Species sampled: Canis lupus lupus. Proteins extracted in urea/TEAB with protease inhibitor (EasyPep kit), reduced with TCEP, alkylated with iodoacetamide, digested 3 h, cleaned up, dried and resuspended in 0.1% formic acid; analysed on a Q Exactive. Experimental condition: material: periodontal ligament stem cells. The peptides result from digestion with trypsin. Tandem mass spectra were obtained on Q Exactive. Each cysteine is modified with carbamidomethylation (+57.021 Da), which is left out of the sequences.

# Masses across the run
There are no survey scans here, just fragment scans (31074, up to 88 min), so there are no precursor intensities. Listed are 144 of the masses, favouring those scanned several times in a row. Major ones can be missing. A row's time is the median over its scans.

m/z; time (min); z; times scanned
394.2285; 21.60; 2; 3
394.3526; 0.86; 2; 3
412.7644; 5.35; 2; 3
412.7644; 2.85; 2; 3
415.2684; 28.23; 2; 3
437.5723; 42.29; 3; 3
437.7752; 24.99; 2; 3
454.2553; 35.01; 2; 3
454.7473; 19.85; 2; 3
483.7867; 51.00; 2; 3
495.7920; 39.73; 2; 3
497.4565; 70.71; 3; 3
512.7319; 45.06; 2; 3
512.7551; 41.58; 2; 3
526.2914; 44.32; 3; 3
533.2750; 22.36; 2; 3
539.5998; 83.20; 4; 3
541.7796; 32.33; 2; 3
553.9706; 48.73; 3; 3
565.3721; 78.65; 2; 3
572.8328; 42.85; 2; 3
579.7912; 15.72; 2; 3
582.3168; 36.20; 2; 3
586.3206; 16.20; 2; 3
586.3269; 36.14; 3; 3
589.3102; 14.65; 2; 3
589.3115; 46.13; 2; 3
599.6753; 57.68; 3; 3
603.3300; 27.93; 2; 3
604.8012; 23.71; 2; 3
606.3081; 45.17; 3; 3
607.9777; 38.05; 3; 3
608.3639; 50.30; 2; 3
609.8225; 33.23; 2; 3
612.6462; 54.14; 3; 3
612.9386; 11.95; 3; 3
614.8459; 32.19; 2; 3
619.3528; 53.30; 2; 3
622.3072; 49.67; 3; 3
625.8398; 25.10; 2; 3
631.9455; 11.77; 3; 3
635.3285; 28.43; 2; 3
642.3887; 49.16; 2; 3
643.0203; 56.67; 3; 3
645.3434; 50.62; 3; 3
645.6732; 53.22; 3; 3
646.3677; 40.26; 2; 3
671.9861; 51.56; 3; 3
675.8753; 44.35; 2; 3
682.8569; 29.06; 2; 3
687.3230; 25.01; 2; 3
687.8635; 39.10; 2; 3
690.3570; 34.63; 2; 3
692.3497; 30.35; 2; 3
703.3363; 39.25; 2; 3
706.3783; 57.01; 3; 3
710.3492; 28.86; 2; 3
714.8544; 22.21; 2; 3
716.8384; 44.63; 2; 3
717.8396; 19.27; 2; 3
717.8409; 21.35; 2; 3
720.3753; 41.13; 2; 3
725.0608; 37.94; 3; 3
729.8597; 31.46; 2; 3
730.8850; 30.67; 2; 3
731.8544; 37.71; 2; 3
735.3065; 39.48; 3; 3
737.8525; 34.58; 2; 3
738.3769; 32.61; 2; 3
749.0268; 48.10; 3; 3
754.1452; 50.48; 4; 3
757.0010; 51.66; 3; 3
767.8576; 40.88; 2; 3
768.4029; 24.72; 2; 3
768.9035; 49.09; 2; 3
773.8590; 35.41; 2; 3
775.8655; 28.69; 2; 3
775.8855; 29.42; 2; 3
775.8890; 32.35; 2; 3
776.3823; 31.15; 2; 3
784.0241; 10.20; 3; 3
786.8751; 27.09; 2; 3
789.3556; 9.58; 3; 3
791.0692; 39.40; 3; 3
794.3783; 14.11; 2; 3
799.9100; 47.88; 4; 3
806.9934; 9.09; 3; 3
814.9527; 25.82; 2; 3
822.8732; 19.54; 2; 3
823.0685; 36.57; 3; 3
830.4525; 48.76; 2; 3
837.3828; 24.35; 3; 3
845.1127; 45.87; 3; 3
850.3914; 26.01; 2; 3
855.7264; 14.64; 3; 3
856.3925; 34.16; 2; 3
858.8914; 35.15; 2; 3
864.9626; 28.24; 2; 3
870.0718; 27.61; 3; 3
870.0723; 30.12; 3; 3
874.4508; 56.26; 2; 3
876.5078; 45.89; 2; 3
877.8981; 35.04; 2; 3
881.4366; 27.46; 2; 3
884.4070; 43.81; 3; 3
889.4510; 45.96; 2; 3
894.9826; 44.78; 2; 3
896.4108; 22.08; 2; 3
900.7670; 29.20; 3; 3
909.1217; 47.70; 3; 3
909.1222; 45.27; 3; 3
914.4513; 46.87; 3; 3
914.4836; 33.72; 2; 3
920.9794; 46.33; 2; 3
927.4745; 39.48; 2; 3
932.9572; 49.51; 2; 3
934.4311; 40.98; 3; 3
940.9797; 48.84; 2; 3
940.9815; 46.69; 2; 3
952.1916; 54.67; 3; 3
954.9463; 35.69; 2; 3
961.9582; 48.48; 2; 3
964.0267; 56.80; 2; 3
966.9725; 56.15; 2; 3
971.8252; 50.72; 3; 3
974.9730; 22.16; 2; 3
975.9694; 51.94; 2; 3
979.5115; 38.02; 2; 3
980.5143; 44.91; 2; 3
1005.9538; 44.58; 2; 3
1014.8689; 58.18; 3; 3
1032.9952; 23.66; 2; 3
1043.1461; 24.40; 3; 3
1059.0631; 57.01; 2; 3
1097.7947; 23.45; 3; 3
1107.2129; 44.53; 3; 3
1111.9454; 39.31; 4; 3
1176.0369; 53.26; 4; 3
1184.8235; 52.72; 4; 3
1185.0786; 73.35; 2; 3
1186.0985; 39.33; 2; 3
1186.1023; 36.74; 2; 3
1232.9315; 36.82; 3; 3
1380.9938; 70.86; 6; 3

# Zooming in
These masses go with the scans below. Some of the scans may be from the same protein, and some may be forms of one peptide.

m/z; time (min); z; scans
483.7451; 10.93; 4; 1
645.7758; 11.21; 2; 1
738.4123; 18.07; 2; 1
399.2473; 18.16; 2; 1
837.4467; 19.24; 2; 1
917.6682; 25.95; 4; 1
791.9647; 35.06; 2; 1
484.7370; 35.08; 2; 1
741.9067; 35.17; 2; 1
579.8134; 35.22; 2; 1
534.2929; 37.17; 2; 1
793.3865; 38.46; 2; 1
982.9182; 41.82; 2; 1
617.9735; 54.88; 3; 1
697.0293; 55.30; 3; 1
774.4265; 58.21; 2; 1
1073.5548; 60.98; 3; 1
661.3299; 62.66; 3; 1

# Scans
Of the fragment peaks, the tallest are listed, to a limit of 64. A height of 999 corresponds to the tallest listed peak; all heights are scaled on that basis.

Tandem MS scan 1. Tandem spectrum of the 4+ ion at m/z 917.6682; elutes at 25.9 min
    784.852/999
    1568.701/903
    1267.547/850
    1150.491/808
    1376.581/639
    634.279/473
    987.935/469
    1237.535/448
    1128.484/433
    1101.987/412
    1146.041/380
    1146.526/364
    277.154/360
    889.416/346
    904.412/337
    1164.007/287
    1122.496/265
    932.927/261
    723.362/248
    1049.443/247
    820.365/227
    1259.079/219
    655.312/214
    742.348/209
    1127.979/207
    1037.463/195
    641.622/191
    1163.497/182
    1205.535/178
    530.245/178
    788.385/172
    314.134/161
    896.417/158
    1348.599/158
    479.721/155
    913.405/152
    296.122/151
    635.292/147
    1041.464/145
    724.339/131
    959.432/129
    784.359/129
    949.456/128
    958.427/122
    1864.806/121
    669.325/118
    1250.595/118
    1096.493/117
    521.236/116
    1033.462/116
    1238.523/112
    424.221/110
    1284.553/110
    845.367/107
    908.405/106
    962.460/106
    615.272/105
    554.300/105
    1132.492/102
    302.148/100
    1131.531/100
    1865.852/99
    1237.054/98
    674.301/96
Top hit: RPASGADSFCTPEPESLGPAAPGFPEQEDDELHR with an M+1 precursor
Certainty: very strong, 99%
Protein: Anion exchange protein (SLC4A2, A0A8C0QLX8)
Interpreted peaks:
    784.852/999 y13^2
    1568.701/903 y13
    1267.547/850 y10
    1150.491/808 b11
    1376.581/639 b13
    634.279/473 y10^2
    987.935/469 ?
    1237.535/448 ?
    1128.484/433 ?
    1101.987/412 ?
    1146.041/380 y21^2
    1146.526/364 ?
    277.154/360 ?
    889.416/346 b9
    904.412/337 y16^2
    1164.007/287 ?
    1122.496/265 a11
    932.927/261 y17^2
    723.362/248 ?
    1049.443/247 b10
    820.365/227 y14^2
    1259.079/219 y23^2
    655.312/214 b7
    742.348/209 b8
    1127.979/207 ?
    1037.463/195 ?
    641.622/191 ?
    1163.497/182 ?
    1205.535/178 ?
    530.245/178 ?
    788.385/172 ?
    314.134/161 int(PES)
    896.417/158 ?
    1348.599/158 a13
    479.721/155 ?
    913.405/152 y7
    296.122/151 int(PES-H2O)
    635.292/147 ?
    1041.464/145 y8
    724.339/131 b8-H2O
    959.432/129 ?
    784.359/129 y6
    949.456/128 ?
    958.427/122 ?
    1864.806/121 ?
    669.325/118 y5
    1250.595/118 ?
    1096.493/117 ?
    521.236/116 y8^2
    1033.462/116 ?
    1238.523/112 ?
    424.221/110 ?
    1284.553/110 ?
    845.367/107 b16^2
    908.405/106 ?
    962.460/106 ?
    615.272/105 b12-H2O^2
    554.300/105 y4
    1132.492/102 b11-H2O
    302.148/100 int(PGF)
    1131.531/100 ?
    1865.852/99 ?
    1237.054/98 ?
    674.301/96 ?

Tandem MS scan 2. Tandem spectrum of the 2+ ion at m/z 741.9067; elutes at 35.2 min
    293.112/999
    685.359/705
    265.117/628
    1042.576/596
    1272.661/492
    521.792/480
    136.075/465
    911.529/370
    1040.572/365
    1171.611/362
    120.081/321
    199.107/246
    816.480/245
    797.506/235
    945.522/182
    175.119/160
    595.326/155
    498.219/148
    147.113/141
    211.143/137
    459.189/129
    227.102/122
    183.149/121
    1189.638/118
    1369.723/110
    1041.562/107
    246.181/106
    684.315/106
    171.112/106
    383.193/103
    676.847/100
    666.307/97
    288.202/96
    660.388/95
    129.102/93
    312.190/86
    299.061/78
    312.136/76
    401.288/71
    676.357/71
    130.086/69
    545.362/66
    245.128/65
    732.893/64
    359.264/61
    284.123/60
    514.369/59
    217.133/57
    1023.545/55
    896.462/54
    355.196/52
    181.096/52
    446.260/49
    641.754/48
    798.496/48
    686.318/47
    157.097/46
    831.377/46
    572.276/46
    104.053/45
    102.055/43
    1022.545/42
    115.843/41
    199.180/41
Top hit: IPTMENGPELILR
Certainty: very strong, 99%
Protein: Branched-chain-amino-acid aminotransferase (BCAT2, A0A8C0RJF8)
Interpreted peaks:
    293.112/999 ?
    685.359/705 y12^2
    265.117/628 ?
    1042.576/596 ?
    1272.661/492 y11
    521.792/480 ?
    136.075/465 ?
    911.529/370 y8
    1040.572/365 y9
    1171.611/362 y10
    120.081/321 ?
    199.107/246 ?
    816.480/245 ?
    797.506/235 ?
    945.522/182 ?
    175.119/160 y1
    595.326/155 ?
    498.219/148 ?
    147.113/141 ?
    211.143/137 b2
    459.189/129 int(PTME)
    227.102/122 ?
    183.149/121 a2
    1189.638/118 ?
    1369.723/110 y12
    1041.562/107 ?
    246.181/106 ?
    684.315/106 ?
    171.112/106 ?
    383.193/103 ?
    676.847/100 y12-NH3^2
    666.307/97 ?
    288.202/96 y2
    660.388/95 ?
    129.102/93 ?
    312.190/86 b3
    299.061/78 ?
    312.136/76 ?
    401.288/71 y3
    676.357/71 y12-H2O^2
    130.086/69 ?
    545.362/66 ?
    245.128/65 ?
    732.893/64 prec-H2O^2
    359.264/61 ?
    284.123/60 int(GPE)
    514.369/59 y4
    217.133/57 ?
    1023.545/55 y9-NH3
    896.462/54 ?
    355.196/52 ?
    181.096/52 ?
    446.260/49 ?
    641.754/48 ?
    798.496/48 ?
    686.318/47 b6
    157.097/46 ?
    831.377/46 ?
    572.276/46 b5
    104.053/45 imm. M
    102.055/43 imm. E
    1022.545/42 ?
    115.843/41 ?
    199.180/41 ?
Likely co-fragmented peptide: YEFPEGVDSVIVK (2+), giving 147.113: y1, 246.181: y2, 293.112: b2, 359.264: y3, 545.362: y5, 660.388: y6, 816.480: y8, 945.522: y9, 1042.576: y10, 1189.638: y11

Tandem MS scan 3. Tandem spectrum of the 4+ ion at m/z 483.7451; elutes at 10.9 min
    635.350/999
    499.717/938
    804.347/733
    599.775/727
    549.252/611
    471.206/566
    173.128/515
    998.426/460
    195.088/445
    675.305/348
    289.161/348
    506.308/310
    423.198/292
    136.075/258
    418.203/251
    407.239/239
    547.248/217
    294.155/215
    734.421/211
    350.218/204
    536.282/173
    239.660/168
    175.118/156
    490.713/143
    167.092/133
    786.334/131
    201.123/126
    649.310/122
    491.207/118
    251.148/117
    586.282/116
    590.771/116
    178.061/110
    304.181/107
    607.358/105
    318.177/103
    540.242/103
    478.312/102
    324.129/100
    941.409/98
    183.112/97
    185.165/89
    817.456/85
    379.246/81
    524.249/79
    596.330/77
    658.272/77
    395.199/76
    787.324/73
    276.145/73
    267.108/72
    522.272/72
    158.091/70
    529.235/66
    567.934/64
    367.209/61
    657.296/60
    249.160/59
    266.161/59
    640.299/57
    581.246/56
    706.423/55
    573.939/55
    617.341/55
Top hit: VLHGVEVTVGHEQEEGGR
Certainty: very strong, 99%
Protein: Glutamine amidotransferase class 1 domain containing 3 (GATD3, A0A8P0TSR3)
Interpreted peaks:
    635.350/999 b6
    499.717/938 y9^2
    804.347/733 y7
    599.775/727 y11^2
    549.252/611 y10^2
    471.206/566 y8^2
    173.128/515 int(VT-CO)
    998.426/460 y9
    195.088/445 int(HG)
    675.305/348 y6
    289.161/348 y3
    506.308/310 b5
    423.198/292 int(HGVE)
    136.075/258 ?
    418.203/251 y4
    407.239/239 b4
    547.248/217 y5
    294.155/215 int(HGV)
    734.421/211 b7
    350.218/204 b3
    536.282/173 ?
    239.660/168 ?
    175.118/156 y1
    490.713/143 y9-H2O^2
    167.092/133 int(HG-CO)
    786.334/131 y7-H2O
    201.123/126 int(VT)
    649.310/122 y12^2
    491.207/118 y9-NH3^2
    251.148/117 int(LH)
    586.282/116 ?
    590.771/116 y11-H2O^2
    178.061/110 ?
    304.181/107 ?
    607.358/105 a6
    318.177/103 b6^2
    540.242/103 y10-H2O^2
    478.312/102 a5
    324.129/100 int(GHE)
    941.409/98 y8
    183.112/97 int(VT-H2O)
    185.165/89 a2
    817.456/85 b8-H2O
    379.246/81 a4
    524.249/79 ?
    596.330/77 ?
    658.272/77 y6-NH3
    395.199/76 ?
    787.324/73 y7-NH3
    276.145/73 ?
    267.108/72 int(HE)
    522.272/72 ?
    158.091/70 y1-NH3
    529.235/66 y5-H2O
    567.934/64 ?
    367.209/61 ?
    657.296/60 y6-H2O
    249.160/59 ?
    266.161/59 ?
    640.299/57 y12-H2O^2
    581.246/56 ?
    706.423/55 a7
    573.939/55 y16^3
    617.341/55 b6-H2O

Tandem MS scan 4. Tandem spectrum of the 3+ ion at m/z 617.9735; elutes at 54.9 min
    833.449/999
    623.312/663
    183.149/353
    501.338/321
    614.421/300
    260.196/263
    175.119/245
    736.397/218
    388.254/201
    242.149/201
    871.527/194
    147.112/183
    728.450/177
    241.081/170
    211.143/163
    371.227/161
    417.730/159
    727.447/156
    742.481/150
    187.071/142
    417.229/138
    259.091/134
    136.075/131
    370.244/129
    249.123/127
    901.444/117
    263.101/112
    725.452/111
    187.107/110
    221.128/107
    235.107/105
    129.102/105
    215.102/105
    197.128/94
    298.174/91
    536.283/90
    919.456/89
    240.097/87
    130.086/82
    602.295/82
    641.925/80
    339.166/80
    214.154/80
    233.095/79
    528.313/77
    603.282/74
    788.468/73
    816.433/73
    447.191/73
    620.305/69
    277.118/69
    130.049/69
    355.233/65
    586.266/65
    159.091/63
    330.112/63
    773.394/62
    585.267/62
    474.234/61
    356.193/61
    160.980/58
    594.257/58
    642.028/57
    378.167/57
Top hit: VDMTFEEEEQLLQLK
Certainty: very strong, 99%
Protein: peptidylprolyl isomerase (A0A8C0TNZ9)
Interpreted peaks:
    833.449/999 ?
    623.312/663 ?
    183.149/353 ?
    501.338/321 y4
    614.421/300 y5
    260.196/263 y2
    175.119/245 ?
    736.397/218 ?
    388.254/201 y3
    242.149/201 ?
    871.527/194 y7
    147.112/183 y1
    728.450/177 ?
    241.081/170 ?
    211.143/163 ?
    371.227/161 y3-NH3
    417.730/159 ?
    727.447/156 ?
    742.481/150 y6
    187.071/142 ?
    417.229/138 ?
    259.091/134 ?
    136.075/131 ?
    370.244/129 y3-H2O
    249.123/127 ?
    901.444/117 ?
    263.101/112 ?
    725.452/111 y6-NH3
    187.107/110 a2
    221.128/107 ?
    235.107/105 ?
    129.102/105 y1-H2O
    215.102/105 b2
    197.128/94 ?
    298.174/91 ?
    536.283/90 ?
    919.456/89 ?
    240.097/87 ?
    130.086/82 y1-NH3
    602.295/82 ?
    641.925/80 ?
    339.166/80 ?
    214.154/80 ?
    233.095/79 ?
    528.313/77 ?
    603.282/74 ?
    788.468/73 ?
    816.433/73 ?
    447.191/73 b4
    620.305/69 ?
    277.118/69 ?
    130.049/69 ?
    355.233/65 int(QLL)
    586.266/65 ?
    159.091/63 ?
    330.112/63 ?
    773.394/62 ?
    585.267/62 ?
    474.234/61 ?
    356.193/61 ?
    160.980/58 ?
    594.257/58 b5
    642.028/57 ?
    378.167/57 int(TFE)
Likely co-fragmented peptide: QLNYTIGEVPISFVDR (3+), giving 175.119: y1, 242.149: b2, 356.193: b3, 536.283: y4, 620.305: b5, 623.312: y5, 736.397: y6, 833.449: y7

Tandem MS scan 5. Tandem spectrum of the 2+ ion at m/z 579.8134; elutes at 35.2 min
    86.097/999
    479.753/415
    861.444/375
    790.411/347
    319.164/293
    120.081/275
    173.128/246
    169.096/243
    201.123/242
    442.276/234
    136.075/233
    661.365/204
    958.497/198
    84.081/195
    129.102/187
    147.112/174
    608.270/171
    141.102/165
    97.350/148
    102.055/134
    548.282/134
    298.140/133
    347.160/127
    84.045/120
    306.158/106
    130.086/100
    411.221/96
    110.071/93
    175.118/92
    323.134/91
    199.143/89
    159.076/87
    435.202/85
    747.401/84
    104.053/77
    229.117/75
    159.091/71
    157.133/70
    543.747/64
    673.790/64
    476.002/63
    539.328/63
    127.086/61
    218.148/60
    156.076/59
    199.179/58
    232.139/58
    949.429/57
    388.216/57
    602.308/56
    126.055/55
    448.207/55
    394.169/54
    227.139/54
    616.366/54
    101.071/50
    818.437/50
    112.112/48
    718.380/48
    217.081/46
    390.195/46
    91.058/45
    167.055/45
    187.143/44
Top hit: LSPAELIEMR
Certainty: very strong, 99%
Protein: Large ribosomal subunit protein mL39 (MRPL39, A0A8C0NUJ9)
Interpreted peaks:
    86.097/999 imm. L/I
    479.753/415 y8^2
    861.444/375 y7
    790.411/347 y6
    319.164/293 ?
    120.081/275 ?
    173.128/246 a2
    169.096/243 int(PA)
    201.123/242 b2
    442.276/234 ?
    136.075/233 ?
    661.365/204 y5
    958.497/198 y8
    84.081/195 ?
    129.102/187 ?
    147.112/174 ?
    608.270/171 ?
    141.102/165 int(PA-CO)
    97.350/148 ?
    102.055/134 imm. E
    548.282/134 y4
    298.140/133 int(PAE)
    347.160/127 ?
    84.045/120 imm. E-H2O
    306.158/106 y2
    130.086/100 ?
    411.221/96 int(PAEL)
    110.071/93 ?
    175.118/92 y1
    323.134/91 ?
    199.143/89 ?
    159.076/87 ?
    435.202/85 y3
    747.401/84 ?
    104.053/77 imm. M
    229.117/75 ?
    159.091/71 ?
    157.133/70 ?
    543.747/64 ?
    673.790/64 ?
    476.002/63 ?
    539.328/63 ?
    127.086/61 ?
    218.148/60 ?
    156.076/59 ?
    199.179/58 ?
    232.139/58 ?
    949.429/57 ?
    388.216/57 ?
    602.308/56 ?
    126.055/55 ?
    448.207/55 ?
    394.169/54 ?
    227.139/54 ?
    616.366/54 ?
    101.071/50 ?
    818.437/50 ?
    112.112/48 ?
    718.380/48 ?
    217.081/46 ?
    390.195/46 ?
    91.058/45 ?
    167.055/45 ?
    187.143/44 ?

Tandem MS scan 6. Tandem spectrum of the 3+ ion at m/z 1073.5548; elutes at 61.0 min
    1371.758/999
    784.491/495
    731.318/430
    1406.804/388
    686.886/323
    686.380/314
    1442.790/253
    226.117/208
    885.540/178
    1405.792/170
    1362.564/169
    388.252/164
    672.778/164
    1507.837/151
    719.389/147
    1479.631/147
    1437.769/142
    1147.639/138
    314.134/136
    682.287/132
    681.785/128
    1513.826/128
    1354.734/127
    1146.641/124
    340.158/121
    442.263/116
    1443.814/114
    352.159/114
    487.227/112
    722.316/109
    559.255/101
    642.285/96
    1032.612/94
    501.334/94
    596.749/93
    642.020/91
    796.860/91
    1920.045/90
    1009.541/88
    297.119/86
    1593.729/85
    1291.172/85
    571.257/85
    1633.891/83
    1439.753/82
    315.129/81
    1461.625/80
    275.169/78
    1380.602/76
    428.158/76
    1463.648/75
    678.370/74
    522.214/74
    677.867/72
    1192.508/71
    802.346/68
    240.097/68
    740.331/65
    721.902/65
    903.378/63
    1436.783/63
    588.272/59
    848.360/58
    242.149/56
Top hit: EQGMLTGMNETSTVIIAAPQNFTPSVILQK
Certainty: very strong, 99%
Protein: AP-3 complex subunit beta-1 (AP3B1, Q7YRF1)
Interpreted peaks:
    1371.758/999 y12
    784.491/495 y7
    731.318/430 ?
    1406.804/388 ?
    686.886/323 y12^2+i
    686.380/314 y12^2
    1442.790/253 y13
    226.117/208 int(PQ)
    885.540/178 y8
    1405.792/170 ?
    1362.564/169 b13-H2O
    388.252/164 y3
    672.778/164 ?
    1507.837/151 ?
    719.389/147 ?
    1479.631/147 b14
    1437.769/142 ?
    1147.639/138 y10+i
    314.134/136 ?
    682.287/132 ?
    681.785/128 ?
    1513.826/128 y14
    1354.734/127 y12-NH3
    1146.641/124 y10
    340.158/121 int(PQN)
    442.263/116 ?
    1443.814/114 ?
    352.159/114 ?
    487.227/112 int(PQNF)
    722.316/109 ?
    559.255/101 b5
    642.285/96 b6-H2O
    1032.612/94 y9
    501.334/94 y4
    596.749/93 ?
    642.020/91 ?
    796.860/91 ?
    1920.045/90 ?
    1009.541/88 ?
    297.119/86 b3-H2O
    1593.729/85 ?
    1291.172/85 ?
    571.257/85 ?
    1633.891/83 ?
    1439.753/82 ?
    315.129/81 b3
    1461.625/80 b14-H2O
    275.169/78 y2
    1380.602/76 ?
    428.158/76 b4-H2O
    1463.648/75 ?
    678.370/74 y12-NH3^2+i
    522.214/74 ?
    677.867/72 y12-NH3^2
    1192.508/71 b11
    802.346/68 ?
    240.097/68 b2-H2O
    740.331/65 ?
    721.902/65 y13^2
    903.378/63 ?
    1436.783/63 ?
    588.272/59 int(PQNFT)
    848.360/58 b8
    242.149/56 int(LQ)

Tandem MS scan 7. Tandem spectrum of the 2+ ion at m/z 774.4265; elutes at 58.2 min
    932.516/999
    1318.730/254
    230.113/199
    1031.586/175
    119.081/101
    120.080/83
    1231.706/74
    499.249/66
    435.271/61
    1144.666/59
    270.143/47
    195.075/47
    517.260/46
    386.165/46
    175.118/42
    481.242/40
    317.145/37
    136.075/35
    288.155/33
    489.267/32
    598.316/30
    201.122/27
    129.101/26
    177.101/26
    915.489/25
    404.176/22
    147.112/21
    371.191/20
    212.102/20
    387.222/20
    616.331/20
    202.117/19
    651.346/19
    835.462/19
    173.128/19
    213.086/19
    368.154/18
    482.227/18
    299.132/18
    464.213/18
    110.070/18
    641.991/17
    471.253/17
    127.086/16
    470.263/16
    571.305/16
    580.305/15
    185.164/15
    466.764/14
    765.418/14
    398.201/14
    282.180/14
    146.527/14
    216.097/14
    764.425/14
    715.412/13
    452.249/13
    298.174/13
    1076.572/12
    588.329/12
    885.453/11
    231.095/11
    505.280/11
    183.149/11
Top hit: TQSSLVPALTDFIR
Certainty: very strong, 99%
Protein: Protein CutA (CUTA, A0A8C0N927)
Interpreted peaks:
    932.516/999 y8
    1318.730/254 y12
    230.113/199 b2
    1031.586/175 y9
    119.081/101 ?
    120.080/83 imm. F
    1231.706/74 y11
    499.249/66 b5-H2O
    435.271/61 y3
    1144.666/59 y10
    270.143/47 int(SSL-H2O)
    195.075/47 ?
    517.260/46 b5
    386.165/46 b4-H2O
    175.118/42 y1
    481.242/40 ?
    317.145/37 b3
    136.075/35 ?
    288.155/33 int(SSL)
    489.267/32 a5
    598.316/30 b6-H2O
    201.122/27 int(SL)
    129.101/26 ?
    177.101/26 ?
    915.489/25 y8-NH3
    404.176/22 b4
    147.112/21 ?
    371.191/20 ?
    212.102/20 b2-H2O
    387.222/20 int(SSLV)
    616.331/20 b6
    202.117/19 a2
    651.346/19 y5
    835.462/19 y7
    173.128/19 int(SL-CO)
    213.086/19 b2-NH3
    368.154/18 ?
    482.227/18 ?
    299.132/18 b3-H2O
    464.213/18 ?
    110.070/18 ?
    641.991/17 ?
    471.253/17 ?
    127.086/16 ?
    470.263/16 ?
    571.305/16 ?
    580.305/15 ?
    185.164/15 ?
    466.764/14 y8^2
    765.418/14 prec-H2O^2
    398.201/14 ?
    282.180/14 int(PAL)
    146.527/14 ?
    216.097/14 int(QS)
    764.425/14 y6
    715.412/13 ?
    452.249/13 ?
    298.174/13 ?
    1076.572/12 ?
    588.329/12 a6
    885.453/11 ?
    231.095/11 ?
    505.280/11 ?
    183.149/11 ?

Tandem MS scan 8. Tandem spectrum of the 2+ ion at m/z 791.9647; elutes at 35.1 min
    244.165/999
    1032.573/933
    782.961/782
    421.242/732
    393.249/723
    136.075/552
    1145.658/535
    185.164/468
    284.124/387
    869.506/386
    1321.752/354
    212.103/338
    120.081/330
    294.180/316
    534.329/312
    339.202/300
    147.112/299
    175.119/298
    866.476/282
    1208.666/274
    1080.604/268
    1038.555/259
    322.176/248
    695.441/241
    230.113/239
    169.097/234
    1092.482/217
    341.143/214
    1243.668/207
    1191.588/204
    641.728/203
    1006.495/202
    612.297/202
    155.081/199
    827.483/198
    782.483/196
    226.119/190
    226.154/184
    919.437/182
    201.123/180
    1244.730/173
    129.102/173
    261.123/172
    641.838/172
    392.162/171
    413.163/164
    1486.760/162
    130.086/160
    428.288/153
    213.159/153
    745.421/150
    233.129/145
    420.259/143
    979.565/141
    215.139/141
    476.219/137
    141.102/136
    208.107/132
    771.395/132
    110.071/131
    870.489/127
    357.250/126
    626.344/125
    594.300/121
Top hit: QPLVIYSSPAVALPK
Certainty: very strong, 99%
Protein: Carnitine O-acetyltransferase (CRAT, A0A8C0RE63)
Interpreted peaks:
    244.165/999 y2
    1032.573/933 y10
    782.961/782 prec-H2O^2
    421.242/732 b4-NH3
    393.249/723 ?
    136.075/552 imm. Y
    1145.658/535 y11
    185.164/468 int(LV-CO)
    284.124/387 ?
    869.506/386 y9
    1321.752/354 b13-H2O
    212.103/338 ?
    120.081/330 ?
    294.180/316 ?
    534.329/312 b5-NH3
    339.202/300 b3
    147.112/299 y1
    175.119/298 ?
    866.476/282 ?
    1208.666/274 b12-H2O
    1080.604/268 ?
    1038.555/259 b10-H2O
    322.176/248 b3-NH3
    695.441/241 y7
    230.113/239 ?
    169.097/234 int(PA)
    1092.482/217 ?
    341.143/214 ?
    1243.668/207 ?
    1191.588/204 ?
    641.728/203 ?
    1006.495/202 ?
    612.297/202 ?
    155.081/199 ?
    827.483/198 ?
    782.483/196 y8
    226.119/190 b2
    226.154/184 y2-H2O
    919.437/182 ?
    201.123/180 ?
    1244.730/173 y12
    129.102/173 y1-H2O
    261.123/172 ?
    641.838/172 ?
    392.162/171 ?
    413.163/164 ?
    1486.760/162 ?
    130.086/160 y1-NH3
    428.288/153 y4
    213.159/153 int(LV)
    745.421/150 ?
    233.129/145 ?
    420.259/143 b4-H2O
    979.565/141 ?
    215.139/141 ?
    476.219/137 ?
    141.102/136 int(PA-CO)
    208.107/132 b2-H2O
    771.395/132 ?
    110.071/131 ?
    870.489/127 ?
    357.250/126 y3
    626.344/125 ?
    594.300/121 ?

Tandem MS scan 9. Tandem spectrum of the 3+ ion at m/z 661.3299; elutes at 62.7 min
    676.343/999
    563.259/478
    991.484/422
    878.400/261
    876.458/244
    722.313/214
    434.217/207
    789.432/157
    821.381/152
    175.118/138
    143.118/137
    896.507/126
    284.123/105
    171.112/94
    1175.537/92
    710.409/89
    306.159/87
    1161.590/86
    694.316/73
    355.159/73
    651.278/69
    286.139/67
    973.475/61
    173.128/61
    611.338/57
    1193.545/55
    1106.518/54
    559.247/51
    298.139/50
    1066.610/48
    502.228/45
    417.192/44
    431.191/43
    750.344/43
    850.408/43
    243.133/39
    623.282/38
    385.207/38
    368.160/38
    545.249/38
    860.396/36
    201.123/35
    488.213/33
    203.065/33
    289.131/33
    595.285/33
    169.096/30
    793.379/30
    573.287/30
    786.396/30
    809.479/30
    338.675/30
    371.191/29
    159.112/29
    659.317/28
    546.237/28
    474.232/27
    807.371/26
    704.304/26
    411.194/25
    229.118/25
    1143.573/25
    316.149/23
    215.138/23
Top hit: APADFGYVGIDSILEQMR
Certainty: very strong, 99%
Protein: Septin 9 (A0A8C0M3Q5)
Interpreted peaks:
    676.343/999 y5
    563.259/478 y4
    991.484/422 b10
    878.400/261 b9
    876.458/244 y7
    722.313/214 b7
    434.217/207 y3
    789.432/157 y6
    821.381/152 b8
    175.118/138 y1
    143.118/137 int(GI-CO)
    896.507/126 ?
    284.123/105 int(PAD)
    171.112/94 int(GI)
    1175.537/92 b12-H2O
    710.409/89 ?
    306.159/87 y2
    1161.590/86 y10
    694.316/73 a7
    355.159/73 b4
    651.278/69 int(PADFGY)
    286.139/67 int(GID)
    973.475/61 b10-H2O
    173.128/61 int(SI-CO)
    611.338/57 ?
    1193.545/55 b12
    1106.518/54 b11
    559.247/51 b6
    298.139/50 int(IDS-H2O)
    1066.610/48 ?
    502.228/45 b5
    417.192/44 y3-NH3
    431.191/43 int(PADF)
    750.344/43 ?
    850.408/43 a9
    243.133/39 int(LE)
    623.282/38 ?
    385.207/38 int(VGID)
    368.160/38 int(FGY)
    545.249/38 y4-H2O
    860.396/36 b9-H2O
    201.123/35 int(SI)
    488.213/33 int(PADFG)
    203.065/33 int(DS)
    289.131/33 y2-NH3
    595.285/33 ?
    169.096/30 b2
    793.379/30 ?
    573.287/30 ?
    786.396/30 ?
    809.479/30 ?
    338.675/30 y5^2
    371.191/29 int(LEQ)
    159.112/29 ?
    659.317/28 y5-NH3
    546.237/28 y4-NH3
    474.232/27 a5
    807.371/26 ?
    704.304/26 b7-H2O
    411.194/25 ?
    229.118/25 int(ID)
    1143.573/25 y10-H2O
    316.149/23 int(IDS)
    215.138/23 int(LE-CO)

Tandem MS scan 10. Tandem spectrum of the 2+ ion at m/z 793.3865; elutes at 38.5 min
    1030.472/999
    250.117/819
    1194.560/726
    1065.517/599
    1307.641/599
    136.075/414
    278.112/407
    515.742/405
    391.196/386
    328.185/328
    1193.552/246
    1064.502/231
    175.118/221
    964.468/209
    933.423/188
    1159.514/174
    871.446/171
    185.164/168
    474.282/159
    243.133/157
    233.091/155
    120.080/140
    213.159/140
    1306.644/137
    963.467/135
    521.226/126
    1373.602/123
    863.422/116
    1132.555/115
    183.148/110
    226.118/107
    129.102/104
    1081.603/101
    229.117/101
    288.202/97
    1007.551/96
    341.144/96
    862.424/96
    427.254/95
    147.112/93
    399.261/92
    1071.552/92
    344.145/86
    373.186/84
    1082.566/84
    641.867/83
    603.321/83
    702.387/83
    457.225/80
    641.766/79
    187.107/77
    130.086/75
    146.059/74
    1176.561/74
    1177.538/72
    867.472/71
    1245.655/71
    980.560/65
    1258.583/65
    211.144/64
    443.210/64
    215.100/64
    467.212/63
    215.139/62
Top hit: VIDVEPPSIDWCR
Certainty: very strong, 99%
Protein: Sushi, von Willebrand factor type A, EGF and pentraxin domain-containing protein 1 (A0A8C0N073)
Interpreted peaks:
    1030.472/999 y8
    250.117/819 ?
    1194.560/726 ?
    1065.517/599 ?
    1307.641/599 ?
    136.075/414 ?
    278.112/407 ?
    515.742/405 y8^2
    391.196/386 ?
    328.185/328 b3
    1193.552/246 ?
    1064.502/231 ?
    175.118/221 y1
    964.468/209 ?
    933.423/188 y7
    1159.514/174 y9
    871.446/171 ?
    185.164/168 a2
    474.282/159 ?
    243.133/157 ?
    233.091/155 ?
    120.080/140 ?
    213.159/140 b2
    1306.644/137 ?
    963.467/135 ?
    521.226/126 y3
    1373.602/123 y11
    863.422/116 ?
    1132.555/115 ?
    183.148/110 ?
    226.118/107 ?
    129.102/104 ?
    1081.603/101 ?
    229.117/101 ?
    288.202/97 ?
    1007.551/96 ?
    341.144/96 ?
    862.424/96 ?
    427.254/95 b4
    147.112/93 ?
    399.261/92 a4
    1071.552/92 ?
    344.145/86 int(DVE)
    373.186/84 ?
    1082.566/84 ?
    641.867/83 ?
    603.321/83 ?
    702.387/83 ?
    457.225/80 int(IDVE)
    641.766/79 ?
    187.107/77 ?
    130.086/75 ?
    146.059/74 ?
    1176.561/74 ?
    1177.538/72 ?
    867.472/71 ?
    1245.655/71 ?
    980.560/65 ?
    1258.583/65 y10
    211.144/64 ?
    443.210/64 ?
    215.100/64 ?
    467.212/63 y7^2
    215.139/62 ?

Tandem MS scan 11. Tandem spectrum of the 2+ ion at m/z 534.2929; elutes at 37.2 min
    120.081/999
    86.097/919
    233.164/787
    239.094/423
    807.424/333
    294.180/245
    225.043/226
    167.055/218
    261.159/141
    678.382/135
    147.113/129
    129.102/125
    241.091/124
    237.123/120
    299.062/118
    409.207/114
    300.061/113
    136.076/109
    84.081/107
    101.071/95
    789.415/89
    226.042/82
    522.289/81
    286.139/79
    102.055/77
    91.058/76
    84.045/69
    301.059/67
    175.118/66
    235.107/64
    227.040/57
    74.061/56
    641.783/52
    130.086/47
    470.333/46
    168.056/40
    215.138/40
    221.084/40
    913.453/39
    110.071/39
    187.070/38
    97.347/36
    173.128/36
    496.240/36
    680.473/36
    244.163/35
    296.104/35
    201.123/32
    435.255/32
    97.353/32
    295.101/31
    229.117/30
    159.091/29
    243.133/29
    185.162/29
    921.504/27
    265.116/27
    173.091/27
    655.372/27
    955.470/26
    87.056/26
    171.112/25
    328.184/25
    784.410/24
Top hit: FIEGVLDFK
Certainty: very strong, 99%
Protein: Carnitine O-acetyltransferase (CRAT, A0A8C0RE63)
Interpreted peaks:
    120.081/999 imm. F
    86.097/919 imm. L/I
    233.164/787 a2
    239.094/423 ?
    807.424/333 y7
    294.180/245 y2
    225.043/226 ?
    167.055/218 ?
    261.159/141 b2
    678.382/135 y6
    147.113/129 y1
    129.102/125 y1-H2O
    241.091/124 ?
    237.123/120 ?
    299.062/118 ?
    409.207/114 y3
    300.061/113 ?
    136.076/109 ?
    84.081/107 imm. K-NH3
    101.071/95 ?
    789.415/89 y7-H2O
    226.042/82 ?
    522.289/81 y4
    286.139/79 int(EGV)
    102.055/77 imm. E
    91.058/76 ?
    84.045/69 imm. E-H2O
    301.059/67 ?
    175.118/66 ?
    235.107/64 ?
    227.040/57 ?
    74.061/56 ?
    641.783/52 ?
    130.086/47 y1-NH3
    470.333/46 ?
    168.056/40 ?
    215.138/40 int(IE-CO)
    221.084/40 ?
    913.453/39 ?
    110.071/39 ?
    187.070/38 int(EG)
    97.347/36 ?
    173.128/36 ?
    496.240/36 ?
    680.473/36 ?
    244.163/35 ?
    296.104/35 ?
    201.123/32 int(LD-CO)
    435.255/32 ?
    97.353/32 ?
    295.101/31 ?
    229.117/30 int(LD)
    159.091/29 ?
    243.133/29 int(IE)
    185.162/29 ?
    921.504/27 ?
    265.116/27 ?
    173.091/27 ?
    655.372/27 ?
    955.470/26 ?
    87.056/26 ?
    171.112/25 ?
    328.184/25 int(VLD)
    784.410/24 ?

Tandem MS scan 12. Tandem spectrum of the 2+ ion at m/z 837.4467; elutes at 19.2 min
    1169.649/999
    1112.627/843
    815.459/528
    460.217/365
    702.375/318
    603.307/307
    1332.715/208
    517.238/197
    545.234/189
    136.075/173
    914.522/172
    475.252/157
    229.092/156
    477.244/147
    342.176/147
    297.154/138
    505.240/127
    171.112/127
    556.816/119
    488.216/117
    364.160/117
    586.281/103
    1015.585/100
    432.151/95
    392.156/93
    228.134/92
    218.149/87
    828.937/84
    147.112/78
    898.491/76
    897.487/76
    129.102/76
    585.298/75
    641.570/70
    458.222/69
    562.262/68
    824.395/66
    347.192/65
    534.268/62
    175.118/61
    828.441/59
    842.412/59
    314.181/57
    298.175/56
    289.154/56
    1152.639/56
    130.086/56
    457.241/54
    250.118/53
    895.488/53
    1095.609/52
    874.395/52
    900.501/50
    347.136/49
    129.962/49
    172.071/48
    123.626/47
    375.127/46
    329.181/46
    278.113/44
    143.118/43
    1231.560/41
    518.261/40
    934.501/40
Top hit: LGGNYGPTVLVQQEAK
Certainty: very strong, 99%
Protein: Branched-chain-amino-acid aminotransferase (BCAT2, A0A8C0RJF8)
Interpreted peaks:
    1169.649/999 y11
    1112.627/843 y10
    815.459/528 y7
    460.217/365 ?
    702.375/318 y6
    603.307/307 y5
    1332.715/208 y12
    517.238/197 ?
    545.234/189 b6-NH3
    136.075/173 imm. Y
    914.522/172 y8
    475.252/157 y4
    229.092/156 int(GGN)
    477.244/147 a5
    342.176/147 b4
    297.154/138 ?
    505.240/127 b5
    171.112/127 b2
    556.816/119 y10^2
    488.216/117 b5-NH3
    364.160/117 ?
    586.281/103 y5-NH3
    1015.585/100 ?
    432.151/95 ?
    392.156/93 int(GGNY)
    228.134/92 b3
    218.149/87 y2
    828.937/84 prec-NH3^2
    147.112/78 y1
    898.491/76 ?
    897.487/76 ?
    129.102/76 y1-H2O
    585.298/75 y5-H2O
    641.570/70 ?
    458.222/69 y4-NH3
    562.262/68 b6
    824.395/66 ?
    347.192/65 y3
    534.268/62 a6
    175.118/61 ?
    828.441/59 prec-H2O^2
    842.412/59 ?
    314.181/57 a4
    298.175/56 int(PTV)
    289.154/56 ?
    1152.639/56 ?
    130.086/56 y1-NH3
    457.241/54 y4-H2O
    250.118/53 int(NY-CO)
    895.488/53 ?
    1095.609/52 y10-NH3
    874.395/52 ?
    900.501/50 ?
    347.136/49 ?
    129.962/49 ?
    172.071/48 int(GN)
    123.626/47 ?
    375.127/46 ?
    329.181/46 y3-H2O
    278.113/44 int(NY)
    143.118/43 a2
    1231.560/41 ?
    518.261/40 ?
    934.501/40 ?

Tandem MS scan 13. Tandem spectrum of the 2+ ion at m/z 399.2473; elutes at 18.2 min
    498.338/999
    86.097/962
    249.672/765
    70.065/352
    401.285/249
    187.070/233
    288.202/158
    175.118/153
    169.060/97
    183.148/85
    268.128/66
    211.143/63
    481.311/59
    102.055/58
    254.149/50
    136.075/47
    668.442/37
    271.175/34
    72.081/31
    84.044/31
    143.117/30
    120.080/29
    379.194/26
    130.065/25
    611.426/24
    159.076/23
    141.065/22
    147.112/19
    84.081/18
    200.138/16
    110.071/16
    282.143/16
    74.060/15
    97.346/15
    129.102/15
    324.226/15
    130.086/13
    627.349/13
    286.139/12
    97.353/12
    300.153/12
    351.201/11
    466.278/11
Top hit: EGLPLLR
Certainty: moderate, 65%
Competing matches: EGLLPLR (very weak, 5%)
The order of two neighbouring residues is in doubt.
Interpreted peaks (top candidate):
    498.338/999 y4
    86.097/962 imm. L/I
    249.672/765 y4^2
    70.065/352 imm. P
    401.285/249 y3
    187.070/233 b2
    288.202/158 y2
    175.118/153 y1
    169.060/97 b2-H2O
    183.148/85 int(LP-CO)
    268.128/66 ?
    211.143/63 int(LP)
    481.311/59 y4-NH3
    102.055/58 a1
    254.149/50 ?
    136.075/47 ?
    668.442/37 y6
    271.175/34 y2-NH3
    72.081/31 ?
    84.044/31 imm. E-H2O
    143.117/30 ?
    120.080/29 ?
    379.194/26 b4-H2O
    130.065/25 ?
    611.426/24 y5
    159.076/23 a2
    141.065/22 ?
    147.112/19 ?
    84.081/18 ?
    200.138/16 ?
    110.071/16 ?
    282.143/16 b3-H2O
    74.060/15 ?
    97.346/15 ?
    129.102/15 ?
    324.226/15 int(LPL)
    130.086/13 ?
    627.349/13 ?
    286.139/12 ?
    97.353/12 ?
    300.153/12 b3
    351.201/11 ?
    466.278/11 ?

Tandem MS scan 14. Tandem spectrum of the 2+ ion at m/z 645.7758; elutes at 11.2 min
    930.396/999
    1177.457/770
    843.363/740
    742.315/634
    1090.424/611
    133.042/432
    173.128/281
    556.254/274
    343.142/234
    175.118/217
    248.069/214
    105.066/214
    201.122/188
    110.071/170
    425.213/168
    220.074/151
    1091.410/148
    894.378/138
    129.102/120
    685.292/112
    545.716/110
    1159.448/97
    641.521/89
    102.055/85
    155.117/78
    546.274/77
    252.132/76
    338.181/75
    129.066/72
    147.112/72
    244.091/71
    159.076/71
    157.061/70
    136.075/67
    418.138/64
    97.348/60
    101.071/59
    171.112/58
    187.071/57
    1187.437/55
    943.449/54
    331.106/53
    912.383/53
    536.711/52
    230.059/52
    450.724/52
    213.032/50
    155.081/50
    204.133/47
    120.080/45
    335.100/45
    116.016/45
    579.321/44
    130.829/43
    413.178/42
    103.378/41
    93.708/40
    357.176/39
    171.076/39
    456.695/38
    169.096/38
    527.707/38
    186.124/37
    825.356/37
Top hit: ISCSTGEMSYR
Certainty: very strong, 99%
Protein: Sushi, von Willebrand factor type A, EGF and pentraxin domain-containing protein 1 (A0A8C0N073)
Interpreted peaks:
    930.396/999 y8
    1177.457/770 y10
    843.363/740 y7
    742.315/634 y6
    1090.424/611 y9
    133.042/432 imm. C(cam)
    173.128/281 a2
    556.254/274 y4
    343.142/234 b3-H2O
    175.118/217 y1
    248.069/214 int(SC)
    105.066/214 ?
    201.122/188 b2
    110.071/170 ?
    425.213/168 y3
    220.074/151 int(SC-CO)
    1091.410/148 ?
    894.378/138 ?
    129.102/120 ?
    685.292/112 y5
    545.716/110 y9^2
    1159.448/97 y10-H2O
    641.521/89 ?
    102.055/85 imm. E
    155.117/78 ?
    546.274/77 ?
    252.132/76 ?
    338.181/75 y2
    129.066/72 ?
    147.112/72 ?
    244.091/71 ?
    159.076/71 int(TG)
    157.061/70 ?
    136.075/67 imm. Y
    418.138/64 ?
    97.348/60 ?
    101.071/59 ?
    171.112/58 ?
    187.071/57 int(GE)
    1187.437/55 ?
    943.449/54 ?
    331.106/53 ?
    912.383/53 y8-H2O
    536.711/52 y9-H2O^2
    230.059/52 int(SC-H2O)
    450.724/52 ?
    213.032/50 ?
    155.081/50 ?
    204.133/47 ?
    120.080/45 ?
    335.100/45 int(SCS)
    116.016/45 ?
    579.321/44 ?
    130.829/43 ?
    413.178/42 y7-H2O^2
    103.378/41 ?
    93.708/40 ?
    357.176/39 ?
    171.076/39 ?
    456.695/38 y8-H2O^2
    169.096/38 ?
    527.707/38 ?
    186.124/37 ?
    825.356/37 y7-H2O

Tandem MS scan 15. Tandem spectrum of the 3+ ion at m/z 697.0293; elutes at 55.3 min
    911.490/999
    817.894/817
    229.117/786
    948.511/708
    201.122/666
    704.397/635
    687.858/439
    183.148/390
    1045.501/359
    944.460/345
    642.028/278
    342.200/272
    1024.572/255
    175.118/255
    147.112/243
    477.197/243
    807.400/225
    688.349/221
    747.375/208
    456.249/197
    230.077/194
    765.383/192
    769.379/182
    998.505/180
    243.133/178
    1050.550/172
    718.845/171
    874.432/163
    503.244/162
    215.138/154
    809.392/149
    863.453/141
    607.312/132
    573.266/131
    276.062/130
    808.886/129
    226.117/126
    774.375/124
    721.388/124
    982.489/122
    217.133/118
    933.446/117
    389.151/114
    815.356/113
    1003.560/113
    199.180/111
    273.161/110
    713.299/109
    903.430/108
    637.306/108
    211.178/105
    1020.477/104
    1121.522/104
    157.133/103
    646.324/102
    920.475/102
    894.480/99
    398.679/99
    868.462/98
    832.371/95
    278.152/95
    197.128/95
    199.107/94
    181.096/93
Top hit: DIILPTYDITHSTLEAMR
Certainty: very strong, 99%
Protein: Protein O-glucosyltransferase 3 (POGLUT3, A0A8C0NL19)
Interpreted peaks:
    911.490/999 ?
    817.894/817 y14^2
    229.117/786 b2
    948.511/708 ?
    201.122/666 a2
    704.397/635 ?
    687.858/439 ?
    183.148/390 ?
    1045.501/359 y9
    944.460/345 y8
    642.028/278 ?
    342.200/272 b3
    1024.572/255 ?
    175.118/255 y1
    147.112/243 ?
    477.197/243 int(PTYD)
    807.400/225 y7
    688.349/221 ?
    747.375/208 ?
    456.249/197 ?
    230.077/194 ?
    765.383/192 ?
    769.379/182 y13^2
    998.505/180 ?
    243.133/178 ?
    1050.550/172 ?
    718.845/171 y12^2
    874.432/163 y15^2
    503.244/162 ?
    215.138/154 ?
    809.392/149 y14-NH3^2
    863.453/141 ?
    607.312/132 ?
    573.266/131 ?
    276.062/130 ?
    808.886/129 y14-H2O^2
    226.117/126 ?
    774.375/124 ?
    721.388/124 ?
    982.489/122 ?
    217.133/118 ?
    933.446/117 ?
    389.151/114 ?
    815.356/113 ?
    1003.560/113 ?
    199.180/111 ?
    273.161/110 ?
    713.299/109 ?
    903.430/108 ?
    637.306/108 y11^2
    211.178/105 ?
    1020.477/104 ?
    1121.522/104 ?
    157.133/103 ?
    646.324/102 ?
    920.475/102 ?
    894.480/99 ?
    398.679/99 ?
    868.462/98 ?
    832.371/95 ?
    278.152/95 ?
    197.128/95 ?
    199.107/94 ?
    181.096/93 ?

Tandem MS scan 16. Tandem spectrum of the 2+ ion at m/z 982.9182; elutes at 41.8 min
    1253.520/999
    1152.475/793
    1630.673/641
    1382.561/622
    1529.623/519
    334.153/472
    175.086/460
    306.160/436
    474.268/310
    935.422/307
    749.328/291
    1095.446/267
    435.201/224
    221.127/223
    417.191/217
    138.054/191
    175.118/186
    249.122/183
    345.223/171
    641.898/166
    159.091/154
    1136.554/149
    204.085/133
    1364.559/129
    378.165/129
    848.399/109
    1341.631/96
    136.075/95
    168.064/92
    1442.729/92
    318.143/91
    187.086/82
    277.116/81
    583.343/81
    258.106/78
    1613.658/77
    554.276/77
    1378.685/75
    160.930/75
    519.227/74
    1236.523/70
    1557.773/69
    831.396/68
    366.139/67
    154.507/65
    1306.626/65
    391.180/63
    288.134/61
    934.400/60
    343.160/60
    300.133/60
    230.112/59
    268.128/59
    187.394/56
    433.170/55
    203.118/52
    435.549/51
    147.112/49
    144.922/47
Top hit: FWTFETGCSVCDEGLR with an M+1 precursor
Certainty: very strong, 99%
Protein: Procollagen-lysine,2-oxoglutarate 5-dioxygenase 1 (PLOD1, A0A8I3RRS2)
Interpreted peaks:
    1253.520/999 y11
    1152.475/793 y10
    1630.673/641 y14
    1382.561/622 y12
    1529.623/519 y13
    334.153/472 b2
    175.086/460 ?
    306.160/436 a2
    474.268/310 y4
    935.422/307 y8
    749.328/291 y6
    1095.446/267 y9
    435.201/224 b3
    221.127/223 int(TF-CO)
    417.191/217 b3-H2O
    138.054/191 ?
    175.118/186 y1
    249.122/183 int(TF)
    345.223/171 y3
    641.898/166 ?
    159.091/154 imm. W
    1136.554/149 ?
    204.085/133 ?
    1364.559/129 y12-H2O
    378.165/129 int(TFE)
    848.399/109 y7
    1341.631/96 ?
    136.075/95 ?
    168.064/92 ?
    1442.729/92 ?
    318.143/91 ?
    187.086/82 ?
    277.116/81 int(FE)
    583.343/81 ?
    258.106/78 ?
    1613.658/77 y14-NH3
    554.276/77 ?
    1378.685/75 ?
    160.930/75 ?
    519.227/74 ?
    1236.523/70 ?
    1557.773/69 ?
    831.396/68 ?
    366.139/67 ?
    154.507/65 ?
    1306.626/65 ?
    391.180/63 ?
    288.134/61 int(WT)
    934.400/60 ?
    343.160/60 ?
    300.133/60 ?
    230.112/59 ?
    268.128/59 ?
    187.394/56 ?
    433.170/55 ?
    203.118/52 ?
    435.549/51 ?
    147.112/49 ?
    144.922/47 ?

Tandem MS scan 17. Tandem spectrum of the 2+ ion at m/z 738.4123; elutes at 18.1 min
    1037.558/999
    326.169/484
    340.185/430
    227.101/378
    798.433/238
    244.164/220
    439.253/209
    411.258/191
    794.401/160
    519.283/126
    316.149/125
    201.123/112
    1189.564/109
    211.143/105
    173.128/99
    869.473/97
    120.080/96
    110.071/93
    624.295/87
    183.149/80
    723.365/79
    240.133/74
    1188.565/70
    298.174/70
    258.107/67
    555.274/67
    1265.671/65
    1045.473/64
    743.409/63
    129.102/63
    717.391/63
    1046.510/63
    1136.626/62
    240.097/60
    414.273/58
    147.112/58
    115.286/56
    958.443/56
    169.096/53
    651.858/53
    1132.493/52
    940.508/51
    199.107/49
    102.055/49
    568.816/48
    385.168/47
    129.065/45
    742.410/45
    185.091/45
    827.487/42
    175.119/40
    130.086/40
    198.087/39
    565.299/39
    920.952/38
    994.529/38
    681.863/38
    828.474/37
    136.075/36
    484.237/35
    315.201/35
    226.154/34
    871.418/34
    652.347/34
Top hit: IPEVPAAPTADVAPK
Certainty: very strong, 99%
Protein: Septin 9 (A0A8C0M3Q5)
Interpreted peaks:
    1037.558/999 y11
    326.169/484 int(PEV)
    340.185/430 b3
    227.101/378 int(PE)
    798.433/238 y8
    244.164/220 y2
    439.253/209 b4
    411.258/191 a4
    794.401/160 ?
    519.283/126 y11^2
    316.149/125 ?
    201.123/112 ?
    1189.564/109 ?
    211.143/105 b2
    173.128/99 ?
    869.473/97 y9
    120.080/96 ?
    110.071/93 ?
    624.295/87 ?
    183.149/80 a2
    723.365/79 ?
    240.133/74 int(PAA)
    1188.565/70 ?
    298.174/70 y3-NH3
    258.107/67 ?
    555.274/67 int(PTADVA)
    1265.671/65 y13
    1045.473/64 ?
    743.409/63 ?
    129.102/63 y1-H2O
    717.391/63 ?
    1046.510/63 ?
    1136.626/62 y12
    240.097/60 ?
    414.273/58 y4
    147.112/58 y1
    115.286/56 ?
    958.443/56 ?
    169.096/53 int(PA)
    651.858/53 ?
    1132.493/52 ?
    940.508/51 y10
    199.107/49 int(PT)
    102.055/49 imm. E
    568.816/48 y12^2
    385.168/47 int(PTAD)
    129.065/45 ?
    742.410/45 ?
    185.091/45 ?
    827.487/42 ?
    175.119/40 ?
    130.086/40 y1-NH3
    198.087/39 ?
    565.299/39 int(PEVPAA)
    920.952/38 ?
    994.529/38 ?
    681.863/38 y14^2
    828.474/37 ?
    136.075/36 ?
    484.237/35 int(PTADV)
    315.201/35 y3
    226.154/34 y2-H2O
    871.418/34 ?
    652.347/34 ?

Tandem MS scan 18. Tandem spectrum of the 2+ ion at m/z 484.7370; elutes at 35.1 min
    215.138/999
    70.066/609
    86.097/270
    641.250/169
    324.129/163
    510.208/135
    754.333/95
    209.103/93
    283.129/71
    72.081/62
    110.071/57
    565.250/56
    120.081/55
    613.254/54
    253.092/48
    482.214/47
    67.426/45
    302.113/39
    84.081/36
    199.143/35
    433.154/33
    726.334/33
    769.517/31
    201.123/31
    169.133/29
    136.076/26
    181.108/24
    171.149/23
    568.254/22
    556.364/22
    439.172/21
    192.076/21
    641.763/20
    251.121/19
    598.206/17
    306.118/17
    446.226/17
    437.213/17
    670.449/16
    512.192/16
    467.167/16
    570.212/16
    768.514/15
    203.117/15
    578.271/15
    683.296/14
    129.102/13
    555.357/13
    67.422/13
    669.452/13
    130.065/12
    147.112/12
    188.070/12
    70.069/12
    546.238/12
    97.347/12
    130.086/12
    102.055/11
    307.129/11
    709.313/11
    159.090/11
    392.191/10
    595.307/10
Top hit: AHDWMLPV
Certainty: strong, 95%
Protein: Branched-chain-amino-acid aminotransferase (BCAT2, A0A8C0RJF8)
Interpreted peaks:
    215.138/999 y2
    70.066/609 imm. P
    86.097/270 imm. L/I
    641.250/169 b5
    324.129/163 b3
    510.208/135 b4
    754.333/95 b6
    209.103/93 b2
    283.129/71 ?
    72.081/62 imm. V
    110.071/57 imm. H
    565.250/56 ?
    120.081/55 ?
    613.254/54 a5
    253.092/48 int(HD)
    482.214/47 a4
    67.426/45 ?
    302.113/39 int(DW)
    84.081/36 ?
    199.143/35 ?
    433.154/33 int(DWM)
    726.334/33 a6
    769.517/31 ?
    201.123/31 ?
    169.133/29 ?
    136.076/26 ?
    181.108/24 a2
    171.149/23 ?
    568.254/22 ?
    556.364/22 ?
    439.172/21 int(HDW)
    192.076/21 ?
    641.763/20 ?
    251.121/19 ?
    598.206/17 ?
    306.118/17 b3-H2O
    446.226/17 ?
    437.213/17 ?
    670.449/16 ?
    512.192/16 ?
    467.167/16 ?
    570.212/16 int(HDWM)
    768.514/15 ?
    203.117/15 ?
    578.271/15 ?
    683.296/14 ?
    129.102/13 ?
    555.357/13 ?
    67.422/13 ?
    669.452/13 ?
    130.065/12 ?
    147.112/12 ?
    188.070/12 ?
    70.069/12 ?
    546.238/12 int(DWML)
    97.347/12 ?
    130.086/12 ?
    102.055/11 ?
    307.129/11 ?
    709.313/11 ?
    159.090/11 imm. W
    392.191/10 ?
    595.307/10 ?

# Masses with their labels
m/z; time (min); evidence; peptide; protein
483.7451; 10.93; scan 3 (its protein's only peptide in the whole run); VLHGVEVTVGHEQEEGGR; GATD3 (rests on one peptide)
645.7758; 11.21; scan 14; ISCSTGEMSYR; Sushi, von Willebrand factor type A, EGF and pentraxin domain-containing protein 1 (A0A8C0N073)
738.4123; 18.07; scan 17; IPEVPAAPTADVAPK; Septin 9 (A0A8C0M3Q5)
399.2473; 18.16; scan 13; EGLPLLR (uncertain); -
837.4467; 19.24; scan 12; LGGNYGPTVLVQQEAK; BCAT2
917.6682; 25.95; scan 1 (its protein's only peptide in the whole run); RPASGADSFCTPEPESLGPAAPGFPEQEDDELHR with an M+1 precursor; SLC4A2 (rests on one peptide)
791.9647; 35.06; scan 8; QPLVIYSSPAVALPK; CRAT
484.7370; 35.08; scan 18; AHDWMLPV; BCAT2
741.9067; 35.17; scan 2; IPTMENGPELILR; BCAT2
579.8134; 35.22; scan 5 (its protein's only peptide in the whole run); LSPAELIEMR; MRPL39 (rests on one peptide)
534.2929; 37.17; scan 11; FIEGVLDFK; CRAT
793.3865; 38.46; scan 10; VIDVEPPSIDWCR; Sushi, von Willebrand factor type A, EGF and pentraxin domain-containing protein 1 (A0A8C0N073)
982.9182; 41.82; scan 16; FWTFETGCSVCDEGLR with an M+1 precursor; PLOD1
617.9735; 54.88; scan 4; VDMTFEEEEQLLQLK; peptidylprolyl isomerase (A0A8C0TNZ9)
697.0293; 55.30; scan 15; DIILPTYDITHSTLEAMR; POGLUT3
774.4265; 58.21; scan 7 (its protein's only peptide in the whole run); TQSSLVPALTDFIR; CUTA (rests on one peptide)
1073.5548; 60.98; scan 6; EQGMLTGMNETSTVIIAAPQNFTPSVILQK; AP3B1
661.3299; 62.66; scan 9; APADFGYVGIDSILEQMR; Septin 9 (A0A8C0M3Q5)

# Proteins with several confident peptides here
- Scans 2, 12 and 18: 3 peptides of Branched-chain-amino-acid aminotransferase (BCAT2, A0A8C0RJF8). These scans cover residues 330-345, 459-471 and 485-492 of its 492 residues.
- Scans 8 and 11: 2 peptides of Carnitine O-acetyltransferase (CRAT, A0A8C0RE63). These scans cover residues 112-126 and 142-150 of its 626 residues.
- Scans 9 and 17: 2 peptides of Septin 9 (A0A8C0M3Q5). These scans cover residues 802-816 and 902-919 of its 1216 residues.
- Scans 10 and 14: 2 peptides of Sushi, von Willebrand factor type A, EGF and pentraxin domain-containing protein 1 (A0A8C0N073). These scans cover residues 449-459 and 642-654 of its 3640 residues.